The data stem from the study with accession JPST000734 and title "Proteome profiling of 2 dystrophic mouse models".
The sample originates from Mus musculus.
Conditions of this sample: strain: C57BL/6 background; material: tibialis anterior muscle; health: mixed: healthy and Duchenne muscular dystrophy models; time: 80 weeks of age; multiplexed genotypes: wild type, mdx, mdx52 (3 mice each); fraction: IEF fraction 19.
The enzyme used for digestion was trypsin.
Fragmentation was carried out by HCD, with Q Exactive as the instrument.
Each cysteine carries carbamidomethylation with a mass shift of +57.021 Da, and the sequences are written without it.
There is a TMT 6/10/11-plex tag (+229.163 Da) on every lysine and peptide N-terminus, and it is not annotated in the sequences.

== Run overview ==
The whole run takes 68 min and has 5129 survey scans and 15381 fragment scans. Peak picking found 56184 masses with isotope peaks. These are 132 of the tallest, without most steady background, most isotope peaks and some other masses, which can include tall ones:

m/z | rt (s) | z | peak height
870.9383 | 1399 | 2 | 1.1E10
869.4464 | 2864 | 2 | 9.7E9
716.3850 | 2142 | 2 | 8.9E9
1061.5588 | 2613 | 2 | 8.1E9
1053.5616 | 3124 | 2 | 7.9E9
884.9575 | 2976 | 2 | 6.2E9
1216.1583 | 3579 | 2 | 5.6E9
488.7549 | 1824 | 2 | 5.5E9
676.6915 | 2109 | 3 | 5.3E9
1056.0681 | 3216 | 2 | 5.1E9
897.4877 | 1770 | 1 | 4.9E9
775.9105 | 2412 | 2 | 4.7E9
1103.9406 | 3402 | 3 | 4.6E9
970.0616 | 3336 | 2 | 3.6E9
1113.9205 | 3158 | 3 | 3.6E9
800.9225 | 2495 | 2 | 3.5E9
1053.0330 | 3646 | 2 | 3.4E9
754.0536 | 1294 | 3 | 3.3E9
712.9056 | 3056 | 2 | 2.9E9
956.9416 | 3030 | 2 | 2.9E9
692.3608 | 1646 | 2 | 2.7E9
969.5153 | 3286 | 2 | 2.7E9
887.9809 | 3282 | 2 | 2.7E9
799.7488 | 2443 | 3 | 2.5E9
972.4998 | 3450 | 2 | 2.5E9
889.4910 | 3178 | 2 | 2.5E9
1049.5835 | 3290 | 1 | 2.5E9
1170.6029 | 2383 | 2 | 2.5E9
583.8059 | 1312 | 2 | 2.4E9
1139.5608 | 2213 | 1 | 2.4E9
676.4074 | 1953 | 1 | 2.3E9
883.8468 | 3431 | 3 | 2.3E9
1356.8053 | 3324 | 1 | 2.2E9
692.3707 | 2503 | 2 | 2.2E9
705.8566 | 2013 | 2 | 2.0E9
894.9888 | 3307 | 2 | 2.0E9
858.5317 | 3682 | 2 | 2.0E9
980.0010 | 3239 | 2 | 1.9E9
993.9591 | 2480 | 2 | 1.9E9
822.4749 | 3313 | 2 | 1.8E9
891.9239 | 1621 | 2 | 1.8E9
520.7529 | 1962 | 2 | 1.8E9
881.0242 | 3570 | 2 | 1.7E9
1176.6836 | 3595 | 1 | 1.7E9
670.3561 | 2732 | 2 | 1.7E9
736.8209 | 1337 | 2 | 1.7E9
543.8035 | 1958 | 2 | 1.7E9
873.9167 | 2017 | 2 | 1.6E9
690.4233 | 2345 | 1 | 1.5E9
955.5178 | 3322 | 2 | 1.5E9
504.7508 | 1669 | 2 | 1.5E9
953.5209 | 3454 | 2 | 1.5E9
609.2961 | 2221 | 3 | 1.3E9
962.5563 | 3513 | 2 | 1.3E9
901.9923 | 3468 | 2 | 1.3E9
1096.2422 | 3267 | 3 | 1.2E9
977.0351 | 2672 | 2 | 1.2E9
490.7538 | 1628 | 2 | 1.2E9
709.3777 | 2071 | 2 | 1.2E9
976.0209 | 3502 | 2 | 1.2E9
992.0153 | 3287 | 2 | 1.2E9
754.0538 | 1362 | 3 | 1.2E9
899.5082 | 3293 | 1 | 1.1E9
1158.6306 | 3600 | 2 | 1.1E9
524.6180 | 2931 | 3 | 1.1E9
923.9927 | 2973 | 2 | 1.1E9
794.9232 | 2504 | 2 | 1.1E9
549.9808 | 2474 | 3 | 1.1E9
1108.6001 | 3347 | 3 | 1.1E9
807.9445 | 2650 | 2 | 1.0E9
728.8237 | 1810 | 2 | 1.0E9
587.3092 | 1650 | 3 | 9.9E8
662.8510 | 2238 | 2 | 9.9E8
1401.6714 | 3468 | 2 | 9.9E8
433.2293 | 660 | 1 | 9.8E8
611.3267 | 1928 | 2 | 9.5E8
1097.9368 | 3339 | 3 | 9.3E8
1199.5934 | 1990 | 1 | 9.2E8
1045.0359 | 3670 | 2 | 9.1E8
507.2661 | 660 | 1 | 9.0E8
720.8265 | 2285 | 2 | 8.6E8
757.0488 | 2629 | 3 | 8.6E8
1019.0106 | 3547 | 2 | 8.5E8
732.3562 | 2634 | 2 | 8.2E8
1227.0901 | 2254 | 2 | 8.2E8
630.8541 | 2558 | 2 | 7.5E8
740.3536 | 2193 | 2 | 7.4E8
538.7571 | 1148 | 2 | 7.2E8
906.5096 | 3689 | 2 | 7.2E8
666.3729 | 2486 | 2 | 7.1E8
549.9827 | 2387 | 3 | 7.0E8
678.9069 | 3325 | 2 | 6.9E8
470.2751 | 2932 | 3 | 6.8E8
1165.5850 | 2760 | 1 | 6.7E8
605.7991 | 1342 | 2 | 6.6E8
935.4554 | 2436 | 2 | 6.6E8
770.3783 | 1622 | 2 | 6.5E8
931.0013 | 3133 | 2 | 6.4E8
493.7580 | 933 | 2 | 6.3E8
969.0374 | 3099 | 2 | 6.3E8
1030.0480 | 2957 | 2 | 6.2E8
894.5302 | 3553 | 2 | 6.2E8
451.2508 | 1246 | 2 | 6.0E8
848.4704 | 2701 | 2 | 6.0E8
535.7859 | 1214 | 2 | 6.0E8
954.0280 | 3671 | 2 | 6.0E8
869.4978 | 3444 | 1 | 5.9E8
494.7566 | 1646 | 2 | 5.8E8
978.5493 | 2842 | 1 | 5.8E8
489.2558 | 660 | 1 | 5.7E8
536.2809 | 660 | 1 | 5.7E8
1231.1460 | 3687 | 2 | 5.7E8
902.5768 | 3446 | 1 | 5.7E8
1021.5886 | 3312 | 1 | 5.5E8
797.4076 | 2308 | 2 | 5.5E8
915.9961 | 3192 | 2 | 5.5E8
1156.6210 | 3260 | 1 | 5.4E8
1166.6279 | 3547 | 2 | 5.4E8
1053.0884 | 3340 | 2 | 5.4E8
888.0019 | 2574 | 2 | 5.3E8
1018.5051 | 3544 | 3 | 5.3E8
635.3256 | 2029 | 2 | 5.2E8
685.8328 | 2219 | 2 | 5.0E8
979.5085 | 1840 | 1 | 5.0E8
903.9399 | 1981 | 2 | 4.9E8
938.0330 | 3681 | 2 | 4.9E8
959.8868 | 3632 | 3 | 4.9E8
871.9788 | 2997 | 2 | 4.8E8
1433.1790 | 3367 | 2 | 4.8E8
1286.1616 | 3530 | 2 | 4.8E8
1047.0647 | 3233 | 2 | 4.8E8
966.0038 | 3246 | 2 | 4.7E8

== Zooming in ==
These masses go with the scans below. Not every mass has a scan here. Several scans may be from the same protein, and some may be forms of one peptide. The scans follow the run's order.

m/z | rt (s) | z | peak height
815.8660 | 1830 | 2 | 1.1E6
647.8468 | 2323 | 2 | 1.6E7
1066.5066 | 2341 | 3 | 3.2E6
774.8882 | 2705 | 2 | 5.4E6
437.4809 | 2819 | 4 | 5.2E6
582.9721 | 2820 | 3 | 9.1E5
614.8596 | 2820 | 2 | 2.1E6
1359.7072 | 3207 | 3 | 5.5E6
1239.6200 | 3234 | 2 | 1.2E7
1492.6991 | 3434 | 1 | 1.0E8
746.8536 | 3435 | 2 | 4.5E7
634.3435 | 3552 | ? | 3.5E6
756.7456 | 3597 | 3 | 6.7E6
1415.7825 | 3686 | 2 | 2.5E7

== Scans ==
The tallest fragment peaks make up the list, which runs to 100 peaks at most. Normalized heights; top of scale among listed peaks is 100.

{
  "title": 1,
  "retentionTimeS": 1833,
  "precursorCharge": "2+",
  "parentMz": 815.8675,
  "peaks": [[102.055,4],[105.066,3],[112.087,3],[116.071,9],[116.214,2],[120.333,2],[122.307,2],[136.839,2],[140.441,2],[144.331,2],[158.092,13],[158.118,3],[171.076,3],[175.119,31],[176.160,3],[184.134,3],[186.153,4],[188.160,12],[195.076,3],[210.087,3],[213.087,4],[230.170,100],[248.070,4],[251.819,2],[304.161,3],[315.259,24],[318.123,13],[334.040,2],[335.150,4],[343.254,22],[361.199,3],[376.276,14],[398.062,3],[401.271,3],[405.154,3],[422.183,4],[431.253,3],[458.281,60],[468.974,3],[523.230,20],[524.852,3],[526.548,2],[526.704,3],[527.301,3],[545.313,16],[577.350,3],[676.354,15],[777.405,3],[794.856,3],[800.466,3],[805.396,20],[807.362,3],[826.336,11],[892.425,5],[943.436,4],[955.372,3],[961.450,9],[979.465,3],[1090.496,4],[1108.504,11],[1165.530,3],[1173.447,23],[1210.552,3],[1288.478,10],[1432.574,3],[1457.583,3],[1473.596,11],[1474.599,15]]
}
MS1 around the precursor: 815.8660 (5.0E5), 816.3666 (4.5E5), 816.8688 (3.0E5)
Interpretation: LDSMESSETSCR
Reliability: almost certain, 99%
Lower-ranked matches: none close
Ion assignments: 175.12 is y1 | 335.15 is y2 | 422.18 is y3 | 523.23 is y4 | 826.34 is y7 | 955.37 is y8 | 1173.45 is y10 | 1288.48 is y11 | 343.25 is b1 | 458.28 is b2 | 545.31 is b3 | 676.35 is b4 | 805.40 is b5 | 892.43 is b6 | 979.47 is b7 | 1108.50 is b8 | 158.09 is y1-NH3 | 318.12 is y2-NH3 | 405.15 is y3-NH3 | 527.30 is b3-H2O | 961.45 is b7-H2O | 1090.50 is b8-H2O | 315.26 is a1 | 777.41 is a5 | 248.07 is int SC | 102.06 is immonium E | 112.09 is immonium R-NH3 | 230.17 is cleaved tag

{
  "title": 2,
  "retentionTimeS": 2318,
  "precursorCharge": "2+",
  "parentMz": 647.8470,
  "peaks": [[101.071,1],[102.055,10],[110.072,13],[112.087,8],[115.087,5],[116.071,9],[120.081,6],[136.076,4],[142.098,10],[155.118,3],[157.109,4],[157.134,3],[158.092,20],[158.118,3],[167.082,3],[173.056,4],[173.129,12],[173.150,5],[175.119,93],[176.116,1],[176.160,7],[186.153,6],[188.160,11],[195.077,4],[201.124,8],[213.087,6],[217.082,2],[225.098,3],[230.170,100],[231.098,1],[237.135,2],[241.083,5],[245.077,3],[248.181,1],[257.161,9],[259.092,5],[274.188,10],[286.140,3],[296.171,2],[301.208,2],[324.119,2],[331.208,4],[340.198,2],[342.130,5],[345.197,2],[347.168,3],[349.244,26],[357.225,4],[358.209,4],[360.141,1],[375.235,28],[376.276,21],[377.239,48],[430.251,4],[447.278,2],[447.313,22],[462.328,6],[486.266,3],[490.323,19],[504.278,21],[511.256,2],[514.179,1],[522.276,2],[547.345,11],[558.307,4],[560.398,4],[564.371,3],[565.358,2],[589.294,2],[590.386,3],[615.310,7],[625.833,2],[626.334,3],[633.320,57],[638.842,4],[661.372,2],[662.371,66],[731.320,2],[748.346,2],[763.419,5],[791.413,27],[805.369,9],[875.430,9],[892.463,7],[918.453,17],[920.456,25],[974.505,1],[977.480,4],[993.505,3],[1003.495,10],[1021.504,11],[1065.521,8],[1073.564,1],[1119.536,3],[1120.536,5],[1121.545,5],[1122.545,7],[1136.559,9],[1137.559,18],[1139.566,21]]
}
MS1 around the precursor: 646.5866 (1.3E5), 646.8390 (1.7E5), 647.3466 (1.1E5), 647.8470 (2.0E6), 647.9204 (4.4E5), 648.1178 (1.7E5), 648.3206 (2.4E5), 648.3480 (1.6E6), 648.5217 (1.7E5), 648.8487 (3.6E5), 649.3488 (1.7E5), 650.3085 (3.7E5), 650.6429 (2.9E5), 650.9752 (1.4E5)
Interpretation: FLGDEETVR
Reliability: almost certain, 99%
Lower-ranked matches: none close
Ion assignments: 175.12 is y1 | 274.19 is y2 | 375.24 is y3 | 504.28 is y4 | 633.32 is y5 | 748.35 is y6 | 805.37 is y7 | 918.45 is y8 | 377.24 is b1 | 490.32 is b2 | 547.35 is b3 | 662.37 is b4 | 791.41 is b5 | 920.46 is b6 | 1021.50 is b7 | 157.11 is y1-H2O | 158.09 is y1-NH3 | 257.16 is y2-NH3 | 357.23 is y3-H2O | 358.21 is y3-NH3 | 486.27 is y4-H2O | 615.31 is y5-H2O | 731.32 is y6-NH3 | 1003.50 is b7-H2O | 349.24 is a1 | 462.33 is a2 | 763.42 is a5 | 892.46 is a6 | 993.51 is a7 | 638.84 is prec-H2O 2+ | 173.06 is int GD | 173.13 is int TV-CO | 201.12 is int TV | 213.09 is int ET-H2O | 217.08 is int DE-CO | 231.10 is int ET | 241.08 is int EE-H2O | 245.08 is int DE | 259.09 is int EE | 286.14 is int LGD | 342.13 is int EET-H2O | 360.14 is int EET | 102.06 is immonium E | 112.09 is immonium R-NH3 | 120.08 is immonium F | 230.17 is cleaved tag

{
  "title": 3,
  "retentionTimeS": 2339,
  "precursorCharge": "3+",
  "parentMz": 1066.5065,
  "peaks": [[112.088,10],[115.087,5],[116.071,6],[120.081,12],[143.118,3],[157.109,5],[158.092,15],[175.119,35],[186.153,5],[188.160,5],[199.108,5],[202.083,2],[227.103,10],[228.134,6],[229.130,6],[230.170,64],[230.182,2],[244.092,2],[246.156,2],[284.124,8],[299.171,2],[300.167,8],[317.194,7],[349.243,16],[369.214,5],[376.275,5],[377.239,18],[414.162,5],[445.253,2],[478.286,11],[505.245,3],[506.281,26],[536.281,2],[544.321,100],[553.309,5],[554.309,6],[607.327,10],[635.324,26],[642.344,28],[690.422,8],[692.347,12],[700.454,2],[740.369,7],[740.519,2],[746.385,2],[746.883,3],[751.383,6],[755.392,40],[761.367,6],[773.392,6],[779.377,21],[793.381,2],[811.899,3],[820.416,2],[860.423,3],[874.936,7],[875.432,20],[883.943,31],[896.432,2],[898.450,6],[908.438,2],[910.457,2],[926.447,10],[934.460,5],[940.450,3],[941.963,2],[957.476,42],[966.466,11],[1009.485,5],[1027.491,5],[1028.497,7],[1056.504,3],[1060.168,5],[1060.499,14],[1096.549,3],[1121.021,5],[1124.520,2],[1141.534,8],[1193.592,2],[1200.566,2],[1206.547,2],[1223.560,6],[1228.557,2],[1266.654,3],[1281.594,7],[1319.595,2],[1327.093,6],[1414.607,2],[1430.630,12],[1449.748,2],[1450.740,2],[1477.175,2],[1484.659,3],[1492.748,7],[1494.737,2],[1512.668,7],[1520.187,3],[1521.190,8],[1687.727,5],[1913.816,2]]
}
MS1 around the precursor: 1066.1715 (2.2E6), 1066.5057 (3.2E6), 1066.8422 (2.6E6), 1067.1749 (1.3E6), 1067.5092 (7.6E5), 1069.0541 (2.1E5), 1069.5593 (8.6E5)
Interpretation: FEEGSFTNSSDQEPEGLRPSGGDVQAAR isolated at M+1
Reliability: almost certain, 99%
Lower-ranked matches: none close
Ion assignments: 175.12 is y1 | 246.16 is y2 | 317.19 is y3 | 445.25 is y4 | 544.32 is y5 | 773.39 is y8 | 860.42 is y9 | 957.48 is y10 | 642.34 is y13 2+ | 755.39 is y15 2+ | 883.94 is y17 2+ | 1028.50 is y20 2+ | 1281.59 is y25 2+ | 377.24 is b1 | 506.28 is b2 | 635.32 is b3 | 692.35 is b4 | 779.38 is b5 | 926.45 is b6 | 1027.49 is b7 | 1141.53 is b8 | 1430.63 is b11 | 1687.73 is b13 | 1913.82 is b15 | 1327.09 is b23 2+ | 157.11 is y1-H2O | 158.09 is y1-NH3 | 229.13 is y2-NH3 | 300.17 is y3-NH3 | 940.45 is y10-NH3 | 1096.55 is y11-NH3 | 1266.65 is y13-NH3 | 1492.75 is y15-NH3 | 746.39 is y15-H2O 2+ | 746.88 is y15-NH3 2+ | 874.94 is y17-H2O 2+ | 875.43 is y17-NH3 2+ | 1200.57 is y23-H2O 2+ | 761.37 is b5-H2O | 908.44 is b6-H2O | 1009.49 is b7-H2O | 1124.52 is b8-NH3 | 349.24 is a1 | 478.29 is a2 | 607.33 is a3 | 751.38 is a5 | 898.45 is a6 | 1060.17 is prec-H2O 3+ | 1060.50 is prec-NH3 3+ | 199.11 is int EP-CO | 202.08 is int NS | 227.10 is int EP | 228.13 is int VQ | 244.09 is int DQ | 284.12 is int PEG | 299.17 is int VQA | 414.16 is int PSGGD | 553.31 is int PEGLR | 112.09 is immonium R-NH3 | 120.08 is immonium F | 230.17 is cleaved tag | 554.31 is int PEGLR isotope

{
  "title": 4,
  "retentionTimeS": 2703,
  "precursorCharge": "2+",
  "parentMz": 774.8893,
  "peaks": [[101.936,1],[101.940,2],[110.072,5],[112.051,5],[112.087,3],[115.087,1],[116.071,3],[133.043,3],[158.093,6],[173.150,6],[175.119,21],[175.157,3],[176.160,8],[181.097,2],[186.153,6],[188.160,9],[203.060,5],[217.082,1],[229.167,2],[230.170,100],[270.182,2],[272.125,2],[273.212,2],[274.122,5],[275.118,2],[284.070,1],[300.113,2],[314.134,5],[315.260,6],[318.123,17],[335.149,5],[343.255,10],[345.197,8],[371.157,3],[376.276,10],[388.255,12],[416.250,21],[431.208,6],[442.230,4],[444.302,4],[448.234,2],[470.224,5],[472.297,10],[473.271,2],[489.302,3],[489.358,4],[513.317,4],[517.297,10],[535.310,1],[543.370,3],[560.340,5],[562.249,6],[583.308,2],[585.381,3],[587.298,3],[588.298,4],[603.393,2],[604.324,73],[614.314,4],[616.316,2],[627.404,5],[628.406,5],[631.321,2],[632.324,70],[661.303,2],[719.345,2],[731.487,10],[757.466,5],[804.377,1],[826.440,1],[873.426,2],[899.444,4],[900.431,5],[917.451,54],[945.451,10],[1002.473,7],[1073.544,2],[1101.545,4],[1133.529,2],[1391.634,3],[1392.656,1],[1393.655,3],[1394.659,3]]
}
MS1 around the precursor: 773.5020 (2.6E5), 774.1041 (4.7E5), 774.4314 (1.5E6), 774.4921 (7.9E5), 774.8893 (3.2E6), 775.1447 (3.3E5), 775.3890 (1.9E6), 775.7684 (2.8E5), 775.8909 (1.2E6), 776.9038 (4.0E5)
Interpretation: WTDPTDGVICR
Reliability: almost certain, 99%
Lower-ranked matches: none close
Ion assignments: 175.12 is y1 | 335.15 is y2 | 448.23 is y3 | 604.32 is y5 | 719.35 is y6 | 917.45 is y8 | 1133.53 is y10 | 416.25 is b1 | 517.30 is b2 | 632.32 is b3 | 945.45 is b6 | 1002.47 is b7 | 1101.55 is b8 | 158.09 is y1-NH3 | 318.12 is y2-NH3 | 431.21 is y3-NH3 | 587.30 is y5-NH3 | 899.44 is y8-H2O | 900.43 is y8-NH3 | 614.31 is b3-H2O | 388.26 is a1 | 489.30 is a2 | 1073.54 is a8 | 217.08 is int TD | 270.18 is int GVI | 272.13 is int DGV | 274.12 is int IC | 314.13 is int TDP | 371.16 is int PTDG | 470.22 is int PTDGV | 583.31 is int PTDGVI | 112.09 is immonium R-NH3 | 133.04 is immonium C(cam) | 230.17 is cleaved tag

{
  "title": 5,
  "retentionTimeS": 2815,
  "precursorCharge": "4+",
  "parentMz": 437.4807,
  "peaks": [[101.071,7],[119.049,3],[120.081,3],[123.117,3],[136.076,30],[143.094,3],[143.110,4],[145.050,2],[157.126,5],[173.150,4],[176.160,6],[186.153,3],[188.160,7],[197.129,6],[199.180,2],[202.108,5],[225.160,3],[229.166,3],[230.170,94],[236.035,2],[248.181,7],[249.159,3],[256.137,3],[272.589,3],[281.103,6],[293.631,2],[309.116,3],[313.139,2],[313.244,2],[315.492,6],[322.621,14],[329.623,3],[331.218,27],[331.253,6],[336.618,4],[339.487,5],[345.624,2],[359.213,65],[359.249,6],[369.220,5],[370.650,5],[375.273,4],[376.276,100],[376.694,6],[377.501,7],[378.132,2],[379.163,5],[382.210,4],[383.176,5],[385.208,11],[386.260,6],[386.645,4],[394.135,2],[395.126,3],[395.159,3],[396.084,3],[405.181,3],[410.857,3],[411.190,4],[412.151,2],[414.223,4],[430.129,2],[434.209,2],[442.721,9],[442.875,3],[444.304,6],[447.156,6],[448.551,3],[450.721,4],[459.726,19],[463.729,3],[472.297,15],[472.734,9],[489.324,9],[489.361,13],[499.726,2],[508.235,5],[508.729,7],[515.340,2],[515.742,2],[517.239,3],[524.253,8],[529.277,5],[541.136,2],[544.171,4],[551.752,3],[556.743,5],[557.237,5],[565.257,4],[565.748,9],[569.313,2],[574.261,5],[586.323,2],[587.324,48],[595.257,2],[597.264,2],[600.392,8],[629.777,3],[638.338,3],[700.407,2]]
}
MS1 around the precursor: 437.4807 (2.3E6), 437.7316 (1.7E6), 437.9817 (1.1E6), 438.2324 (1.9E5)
Interpretation: ELDLYDNQIK, carrying a calcium ion in place of two protons (+37.947 Da) at an undetermined site
Reliability: highly likely, 90%
Lower-ranked matches: none close
Ion assignments: 376.28 is y1 | 489.36 is y2 | 442.72 is y5 2+ | 524.25 is y6 2+ | 359.21 is b1 | 472.30 is b2 | 587.32 is b3 | 700.41 is b4 | 359.25 is y1-NH3 | 600.39 is y3-NH3 | 434.21 is y5-NH3 2+ | 515.74 is y6-NH3 2+ | 569.31 is b3-H2O | 331.22 is a1 | 444.30 is a2 | 396.08 is int D[Cation:Ca]NQ | 430.13 is int LYD[Cation:Ca] | 544.17 is int LYD[Cation:Ca]N | 101.07 is immonium Q | 136.08 is immonium Y | 230.17 is cleaved tag

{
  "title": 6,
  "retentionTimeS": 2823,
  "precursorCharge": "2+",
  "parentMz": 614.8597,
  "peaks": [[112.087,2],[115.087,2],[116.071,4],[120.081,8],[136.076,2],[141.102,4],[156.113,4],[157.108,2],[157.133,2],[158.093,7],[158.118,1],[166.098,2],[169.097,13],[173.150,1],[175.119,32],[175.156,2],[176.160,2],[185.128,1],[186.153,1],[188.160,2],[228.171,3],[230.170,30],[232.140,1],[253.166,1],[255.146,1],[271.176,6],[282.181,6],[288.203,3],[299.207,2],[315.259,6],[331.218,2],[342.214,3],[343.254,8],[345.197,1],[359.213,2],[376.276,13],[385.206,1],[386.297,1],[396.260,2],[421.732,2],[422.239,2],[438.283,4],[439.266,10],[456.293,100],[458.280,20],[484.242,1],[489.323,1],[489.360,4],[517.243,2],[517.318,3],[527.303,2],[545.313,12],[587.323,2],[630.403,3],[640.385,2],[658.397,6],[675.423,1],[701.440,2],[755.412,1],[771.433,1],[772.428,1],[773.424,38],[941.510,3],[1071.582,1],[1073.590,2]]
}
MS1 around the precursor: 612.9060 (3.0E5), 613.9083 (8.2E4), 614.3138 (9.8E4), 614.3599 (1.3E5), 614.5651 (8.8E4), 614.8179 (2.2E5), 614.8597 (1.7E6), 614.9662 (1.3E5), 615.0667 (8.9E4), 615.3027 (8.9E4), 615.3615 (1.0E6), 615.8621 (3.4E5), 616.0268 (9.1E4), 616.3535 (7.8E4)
Interpretation: LDSIDPALR
Reliability: almost certain, 99%
Lower-ranked matches: none close
Ion assignments: 175.12 is y1 | 288.20 is y2 | 456.29 is y4 | 771.43 is y7 | 343.25 is b1 | 458.28 is b2 | 545.31 is b3 | 658.40 is b4 | 773.42 is b5 | 941.51 is b7 | 157.11 is y1-H2O | 158.09 is y1-NH3 | 271.18 is y2-NH3 | 342.21 is y3-NH3 | 438.28 is y4-H2O | 439.27 is y4-NH3 | 527.30 is b3-H2O | 640.39 is b4-H2O | 755.41 is b5-H2O | 315.26 is a1 | 517.32 is a3 | 630.40 is a4 | 141.10 is int PA-CO | 157.13 is int AL-CO | 169.10 is int PA | 185.13 is int AL | 282.18 is int PAL | 112.09 is immonium R-NH3 | 230.17 is cleaved tag

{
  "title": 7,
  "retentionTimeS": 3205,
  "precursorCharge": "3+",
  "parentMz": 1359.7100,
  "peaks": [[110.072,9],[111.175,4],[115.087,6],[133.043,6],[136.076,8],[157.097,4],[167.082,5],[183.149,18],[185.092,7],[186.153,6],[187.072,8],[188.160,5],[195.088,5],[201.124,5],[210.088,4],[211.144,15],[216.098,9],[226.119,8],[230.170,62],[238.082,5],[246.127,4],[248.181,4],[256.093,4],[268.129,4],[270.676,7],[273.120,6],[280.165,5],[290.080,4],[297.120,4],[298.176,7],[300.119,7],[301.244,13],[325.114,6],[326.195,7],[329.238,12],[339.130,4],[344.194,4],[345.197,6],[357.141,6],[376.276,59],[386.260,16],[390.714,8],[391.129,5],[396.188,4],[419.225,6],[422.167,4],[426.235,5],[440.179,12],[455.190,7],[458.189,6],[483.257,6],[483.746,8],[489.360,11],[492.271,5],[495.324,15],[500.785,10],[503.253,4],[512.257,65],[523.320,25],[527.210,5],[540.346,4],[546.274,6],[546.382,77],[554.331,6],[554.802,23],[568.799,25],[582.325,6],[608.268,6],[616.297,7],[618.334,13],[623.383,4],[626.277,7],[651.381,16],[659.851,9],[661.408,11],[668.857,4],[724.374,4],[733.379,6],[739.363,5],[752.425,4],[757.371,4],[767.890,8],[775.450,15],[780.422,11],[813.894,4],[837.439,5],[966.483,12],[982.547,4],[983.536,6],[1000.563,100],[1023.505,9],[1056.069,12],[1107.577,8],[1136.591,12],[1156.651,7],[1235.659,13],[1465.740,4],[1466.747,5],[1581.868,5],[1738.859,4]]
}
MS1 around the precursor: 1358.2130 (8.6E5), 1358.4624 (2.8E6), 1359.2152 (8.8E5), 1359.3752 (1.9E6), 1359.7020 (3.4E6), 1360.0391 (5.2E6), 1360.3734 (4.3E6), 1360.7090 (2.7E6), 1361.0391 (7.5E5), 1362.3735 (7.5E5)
Interpretation: VGHQEGEGLVTECLPSN[Deamidated]GTSVLPLSQGVPQNDGLK isolated at M+1
Reliability: more likely than not, 75%
Lower-ranked matches: VGHQEGEGLVTECLPSNGTSVLPLSQGVPQNDGLK isolated at M+2 [less likely, 10%]
A deamidated peptide is hard to tell from a heavier isotope of the unmodified one.
Ion assignments (top candidate): 376.28 is y1 | 489.36 is y2 | 546.38 is y3 | 661.41 is y4 | 775.45 is y5 | 1000.56 is y7 | 500.79 is y7 2+ | 1156.65 is y9 | 1581.87 is y13 | 329.24 is b1 | 386.26 is b2 | 523.32 is b3 | 651.38 is b4 | 326.20 is b4 2+ | 780.42 is b5 | 390.71 is b5 2+ | 837.44 is b6 | 419.23 is b6 2+ | 966.48 is b7 | 483.75 is b7 2+ | 1023.51 is b8 | 512.26 is b8 2+ | 1136.59 is b9 | 568.80 is b9 2+ | 1235.66 is b10 | 618.33 is b10 2+ | 668.86 is b11 2+ | 1465.74 is b12 | 733.38 is b12 2+ | 1738.86 is b14 | 982.55 is y7-H2O | 983.54 is y7-NH3 | 492.27 is y7-NH3 2+ | 503.25 is b8-H2O 2+ | 659.85 is b11-H2O 2+ | 724.37 is b12-H2O 2+ | 301.24 is a1 | 495.32 is a3 | 623.38 is a4 | 752.43 is a5 | 157.10 is int GV | 167.08 is int PS-H2O | 183.15 is int LP-CO | 185.09 is int PS | 187.07 is int EG | 195.09 is int GH | 201.12 is int VT | 211.14 is int LP | 216.10 is int SQ | 226.12 is int PQ | 273.12 is int SQG | 280.17 is int LPS-H2O | 290.08 is int EC | 298.18 is int LPS | 300.12 is int PSN[Deamidated] | 357.14 is int PSN[Deamidated]G | 391.13 is int TEC | 426.24 is int PLSQ | 455.19 is int PQND | 458.19 is int PSN[Deamidated]GT | 483.26 is int PLSQG | 582.33 is int PLSQGV | 110.07 is immonium H | 133.04 is immonium C(cam) | 230.17 is cleaved tag | 1466.75 is b12 isotope

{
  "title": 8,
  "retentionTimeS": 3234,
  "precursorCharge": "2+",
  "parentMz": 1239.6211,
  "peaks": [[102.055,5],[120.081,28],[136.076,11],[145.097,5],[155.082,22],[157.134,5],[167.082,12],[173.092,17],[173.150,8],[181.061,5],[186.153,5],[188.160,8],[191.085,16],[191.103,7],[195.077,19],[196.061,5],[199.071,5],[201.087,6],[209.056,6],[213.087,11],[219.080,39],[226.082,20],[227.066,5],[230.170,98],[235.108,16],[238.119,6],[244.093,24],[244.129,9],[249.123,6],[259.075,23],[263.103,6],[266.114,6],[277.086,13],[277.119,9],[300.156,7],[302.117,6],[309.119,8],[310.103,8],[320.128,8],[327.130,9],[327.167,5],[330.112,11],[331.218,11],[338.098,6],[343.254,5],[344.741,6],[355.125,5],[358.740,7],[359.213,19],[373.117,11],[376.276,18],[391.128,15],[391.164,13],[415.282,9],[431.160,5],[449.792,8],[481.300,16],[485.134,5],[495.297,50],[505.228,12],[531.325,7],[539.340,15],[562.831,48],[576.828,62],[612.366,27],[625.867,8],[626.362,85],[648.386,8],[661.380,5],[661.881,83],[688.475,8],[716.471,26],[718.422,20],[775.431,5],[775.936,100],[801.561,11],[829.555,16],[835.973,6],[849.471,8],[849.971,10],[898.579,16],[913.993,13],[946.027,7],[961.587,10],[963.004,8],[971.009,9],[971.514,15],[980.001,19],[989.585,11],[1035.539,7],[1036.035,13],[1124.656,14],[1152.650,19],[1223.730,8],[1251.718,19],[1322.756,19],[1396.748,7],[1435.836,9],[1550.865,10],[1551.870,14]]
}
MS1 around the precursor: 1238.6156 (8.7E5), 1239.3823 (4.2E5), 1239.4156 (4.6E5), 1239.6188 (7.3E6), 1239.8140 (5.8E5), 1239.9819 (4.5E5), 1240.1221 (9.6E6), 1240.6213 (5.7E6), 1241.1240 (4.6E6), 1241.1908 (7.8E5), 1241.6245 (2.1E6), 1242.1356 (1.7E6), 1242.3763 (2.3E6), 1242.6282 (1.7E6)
Interpretation: EKLCYVALDFENEM[Oxidation]ATA
Reliability: almost certain, 99%
Lower-ranked matches: none close
Ion assignments: 191.10 is y2 | 359.21 is b1 | 716.47 is b2 | 829.56 is b3 | 989.59 is b4 | 1152.65 is b5 | 1251.72 is b6 | 1322.76 is b7 | 1435.84 is b8 | 718.42 is b8 2+ | 1550.87 is b9 | 775.94 is b9 2+ | 849.47 is b10 2+ | 913.99 is b11 2+ | 971.01 is b12 2+ | 1035.54 is b13 2+ | 173.09 is y2-H2O | 244.13 is y3-H2O | 391.16 is y4-H2O | 331.22 is a1 | 688.48 is a2 | 801.56 is a3 | 961.59 is a4 | 1124.66 is a5 | 1223.73 is a6 | 300.16 is int ALD | 302.12 is int M[Oxidation]AT-H2O | 320.13 is int M[Oxidation]AT | 373.12 is int NEM[Oxidation]-H2O | 391.13 is int NEM[Oxidation] | 505.23 is int LDFE | 102.06 is immonium E | 120.08 is immonium F | 136.08 is immonium Y | 230.17 is cleaved tag | 849.97 is b10 2+ isotope | 971.51 is b12 2+ isotope | 1036.04 is b13 2+ isotope | 1551.87 is b9 isotope

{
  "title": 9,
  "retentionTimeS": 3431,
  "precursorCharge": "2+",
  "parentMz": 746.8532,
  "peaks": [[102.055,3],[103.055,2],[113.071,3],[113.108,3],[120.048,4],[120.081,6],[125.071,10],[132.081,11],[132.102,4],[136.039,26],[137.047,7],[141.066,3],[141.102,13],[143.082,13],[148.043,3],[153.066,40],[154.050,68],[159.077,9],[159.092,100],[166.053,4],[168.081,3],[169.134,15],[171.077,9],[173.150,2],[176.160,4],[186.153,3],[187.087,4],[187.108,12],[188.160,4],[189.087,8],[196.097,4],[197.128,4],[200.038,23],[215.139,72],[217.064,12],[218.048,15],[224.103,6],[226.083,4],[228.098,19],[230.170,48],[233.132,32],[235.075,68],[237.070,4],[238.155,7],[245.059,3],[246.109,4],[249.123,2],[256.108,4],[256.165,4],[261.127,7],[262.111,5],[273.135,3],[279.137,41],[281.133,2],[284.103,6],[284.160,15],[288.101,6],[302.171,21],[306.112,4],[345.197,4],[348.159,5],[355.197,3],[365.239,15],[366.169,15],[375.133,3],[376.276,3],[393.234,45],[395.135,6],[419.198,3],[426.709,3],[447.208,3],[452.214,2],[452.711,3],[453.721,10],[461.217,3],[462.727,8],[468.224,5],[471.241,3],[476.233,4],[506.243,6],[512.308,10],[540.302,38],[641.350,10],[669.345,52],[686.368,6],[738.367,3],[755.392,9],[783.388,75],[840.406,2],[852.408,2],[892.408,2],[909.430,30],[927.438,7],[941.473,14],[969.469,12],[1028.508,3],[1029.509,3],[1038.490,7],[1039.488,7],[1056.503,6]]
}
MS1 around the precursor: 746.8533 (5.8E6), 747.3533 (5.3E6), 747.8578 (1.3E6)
Interpretation: YFENWSASM[Oxidation]I
Reliability: almost certain, 99%
Lower-ranked matches: none close
Ion assignments: 132.10 is y1 | 279.14 is y2 | 366.17 is y3 | 393.23 is b1 | 540.30 is b2 | 669.35 is b3 | 783.39 is b4 | 969.47 is b5 | 1056.50 is b6 | 215.14 is y2-CH4SO | 261.13 is y2-H2O | 302.17 is y3-CH4SO | 348.16 is y3-H2O | 419.20 is y4-H2O | 1038.49 is b6-H2O | 365.24 is a1 | 512.31 is a2 | 641.35 is a3 | 755.39 is a4 | 941.47 is a5 | 1028.51 is a6 | 228.10 is int SAS-H2O | 246.11 is int SAS | 288.10 is int ASM[Oxidation]-H2O | 306.11 is int ASM[Oxidation] | 102.06 is immonium E | 120.08 is immonium F | 159.09 is immonium W | 230.17 is cleaved tag | 1029.51 is a6 isotope | 1039.49 is b6-H2O isotope

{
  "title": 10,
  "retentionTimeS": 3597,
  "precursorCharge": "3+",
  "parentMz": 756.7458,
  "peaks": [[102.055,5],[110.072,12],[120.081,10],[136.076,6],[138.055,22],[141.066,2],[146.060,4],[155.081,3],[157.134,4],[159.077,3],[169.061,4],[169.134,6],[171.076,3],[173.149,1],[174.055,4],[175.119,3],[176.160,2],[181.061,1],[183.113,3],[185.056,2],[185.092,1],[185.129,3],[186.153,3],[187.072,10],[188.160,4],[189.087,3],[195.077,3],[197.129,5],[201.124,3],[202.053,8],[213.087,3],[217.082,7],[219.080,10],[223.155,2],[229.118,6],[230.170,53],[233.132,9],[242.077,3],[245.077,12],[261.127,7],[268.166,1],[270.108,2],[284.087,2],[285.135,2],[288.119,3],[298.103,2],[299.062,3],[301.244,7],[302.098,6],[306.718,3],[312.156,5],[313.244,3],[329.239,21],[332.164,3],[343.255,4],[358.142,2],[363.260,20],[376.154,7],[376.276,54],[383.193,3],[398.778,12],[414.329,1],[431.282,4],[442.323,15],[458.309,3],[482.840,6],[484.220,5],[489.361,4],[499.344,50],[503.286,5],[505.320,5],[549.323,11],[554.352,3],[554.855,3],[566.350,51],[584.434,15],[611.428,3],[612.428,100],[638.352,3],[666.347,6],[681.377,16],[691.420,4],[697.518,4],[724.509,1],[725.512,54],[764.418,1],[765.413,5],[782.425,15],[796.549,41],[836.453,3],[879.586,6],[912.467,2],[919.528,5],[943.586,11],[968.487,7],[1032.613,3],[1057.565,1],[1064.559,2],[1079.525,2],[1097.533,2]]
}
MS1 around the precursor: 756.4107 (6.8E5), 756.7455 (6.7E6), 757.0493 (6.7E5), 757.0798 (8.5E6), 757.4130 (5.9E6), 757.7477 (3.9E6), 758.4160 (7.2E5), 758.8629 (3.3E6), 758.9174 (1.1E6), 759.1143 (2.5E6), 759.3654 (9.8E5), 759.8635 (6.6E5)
Interpretation: VLGILAM[Oxidation]IDEGETDW[Trp->Kynurenin]K
Reliability: highly likely, 90%
Lower-ranked matches: none close
Ion assignments: 376.28 is y1 | 566.35 is y2 | 681.38 is y3 | 782.43 is y4 | 968.49 is y6 | 1097.53 is y7 | 329.24 is b1 | 442.32 is b2 | 499.34 is b3 | 612.43 is b4 | 725.51 is b5 | 796.55 is b6 | 943.59 is b7 | 549.32 is y2-NH3 | 764.42 is y4-H2O | 1079.53 is y7-H2O | 879.59 is b7-CH4SO | 301.24 is a1 | 414.33 is a2 | 584.43 is a4 | 697.52 is a5 | 157.13 is int LA-CO | 159.08 is int EG-CO | 169.06 is int EG-H2O | 185.13 is int LA | 187.07 is int EG | 189.09 is int TD-CO | 201.12 is int ID-CO | 217.08 is int TD | 219.08 is int AM[Oxidation] | 229.12 is int ID | 233.13 is int M[Oxidation]I-CO | 245.08 is int DE | 261.13 is int M[Oxidation]I | 270.11 is int GET-H2O | 284.09 is int DEG-H2O | 288.12 is int GET | 302.10 is int DEG | 332.16 is int LAM[Oxidation] | 376.15 is int M[Oxidation]ID | 102.06 is immonium E | 230.17 is cleaved tag

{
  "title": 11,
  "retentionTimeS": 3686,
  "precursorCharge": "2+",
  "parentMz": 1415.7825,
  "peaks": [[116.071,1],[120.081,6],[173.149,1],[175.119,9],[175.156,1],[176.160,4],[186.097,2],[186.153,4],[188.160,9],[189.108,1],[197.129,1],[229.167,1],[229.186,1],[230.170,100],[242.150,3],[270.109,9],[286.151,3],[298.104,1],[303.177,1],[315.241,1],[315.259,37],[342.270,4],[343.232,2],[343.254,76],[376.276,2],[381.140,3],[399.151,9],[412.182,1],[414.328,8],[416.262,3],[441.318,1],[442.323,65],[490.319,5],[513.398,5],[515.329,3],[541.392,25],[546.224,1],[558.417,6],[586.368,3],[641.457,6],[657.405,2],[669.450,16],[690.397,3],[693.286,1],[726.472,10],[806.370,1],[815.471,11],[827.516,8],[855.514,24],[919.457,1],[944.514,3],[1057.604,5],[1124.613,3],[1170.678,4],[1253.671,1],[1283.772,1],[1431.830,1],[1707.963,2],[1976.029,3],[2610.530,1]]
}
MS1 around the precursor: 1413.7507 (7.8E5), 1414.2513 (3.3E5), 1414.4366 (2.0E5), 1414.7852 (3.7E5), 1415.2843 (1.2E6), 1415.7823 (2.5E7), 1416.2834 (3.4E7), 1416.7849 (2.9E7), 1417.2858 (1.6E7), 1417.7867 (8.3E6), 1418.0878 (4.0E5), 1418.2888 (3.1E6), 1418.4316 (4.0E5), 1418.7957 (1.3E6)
Interpretation: IVVQGEPGDEFFIILEGTAAVLQR
Reliability: almost certain, 99%
Lower-ranked matches: none close
Ion assignments: 175.12 is y1 | 303.18 is y2 | 416.26 is y3 | 515.33 is y4 | 586.37 is y5 | 657.41 is y6 | 815.47 is y8 | 944.51 is y9 | 1057.60 is y10 | 1170.68 is y11 | 1283.77 is y12 | 1976.03 is y18 | 343.25 is b1 | 442.32 is b2 | 541.39 is b3 | 669.45 is b4 | 726.47 is b5 | 855.51 is b6 | 1124.61 is b9 | 1253.67 is b10 | 286.15 is y2-NH3 | 315.26 is a1 | 414.33 is a2 | 513.40 is a3 | 641.46 is a4 | 827.52 is a6 | 242.15 is int LQ | 270.11 is int PGD | 399.15 is int EPGD | 412.18 is int QGEP | 546.22 is int PGDEF | 693.29 is int PGDEFF | 120.08 is immonium F | 230.17 is cleaved tag

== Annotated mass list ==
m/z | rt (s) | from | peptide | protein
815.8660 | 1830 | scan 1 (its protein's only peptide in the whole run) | LDSMESSETSCR | Prkab2 (rests on one peptide)
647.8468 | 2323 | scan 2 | FLGDEETVR | Pgam2 (or a close relative)
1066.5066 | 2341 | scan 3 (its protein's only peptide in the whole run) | FEEGSFTNSSDQEPEGLRPSGGDVQAAR isolated at M+1 | Xirp1 (rests on one peptide)
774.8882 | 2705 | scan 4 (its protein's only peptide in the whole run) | WTDPTDGVICR | Susd2 (rests on one peptide)
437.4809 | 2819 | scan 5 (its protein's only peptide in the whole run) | ELDLYDNQIK with a calcium ion in place of two protons (+37.947 Da); the site is not settled | Ppp1r7 (rests on one peptide)
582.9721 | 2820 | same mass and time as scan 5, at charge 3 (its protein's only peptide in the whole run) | ELDLYDNQIK with a calcium ion in place of two protons (+37.947 Da) (unlocalised) | Ppp1r7 (rests on one peptide)
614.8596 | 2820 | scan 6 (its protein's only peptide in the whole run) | LDSIDPALR | Atad2 (rests on one peptide)
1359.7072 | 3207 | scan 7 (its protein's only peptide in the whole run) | VGHQEGEGLVTECLPSN[Deamidated]GTSVLPLSQGVPQNDGLK isolated at M+1 (uncertain) | Xirp1 (rests on one peptide)
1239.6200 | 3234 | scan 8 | EKLCYVALDFENEM[Oxidation]ATA | Acta1 (or a close relative)
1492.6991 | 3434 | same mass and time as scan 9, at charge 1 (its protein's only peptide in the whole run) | YFENWSASM[Oxidation]I | Mtco2 (rests on one peptide)
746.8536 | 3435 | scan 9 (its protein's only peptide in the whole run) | YFENWSASM[Oxidation]I | Mtco2 (rests on one peptide)
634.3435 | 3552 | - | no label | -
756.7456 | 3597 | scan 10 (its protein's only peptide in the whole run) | VLGILAM[Oxidation]IDEGETDW[Trp->Kynurenin]K | Ppa1 (rests on one peptide)
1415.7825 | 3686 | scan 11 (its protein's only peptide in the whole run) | IVVQGEPGDEFFIILEGTAAVLQR | Prkar1a (rests on one peptide)

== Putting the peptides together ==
- Scans 3 and 7: 2 peptides of Xin actin-binding repeat-containing protein 1 (Xirp1, O70373). These scans cover residues 130-157 and 405-439 of its 1129 residues.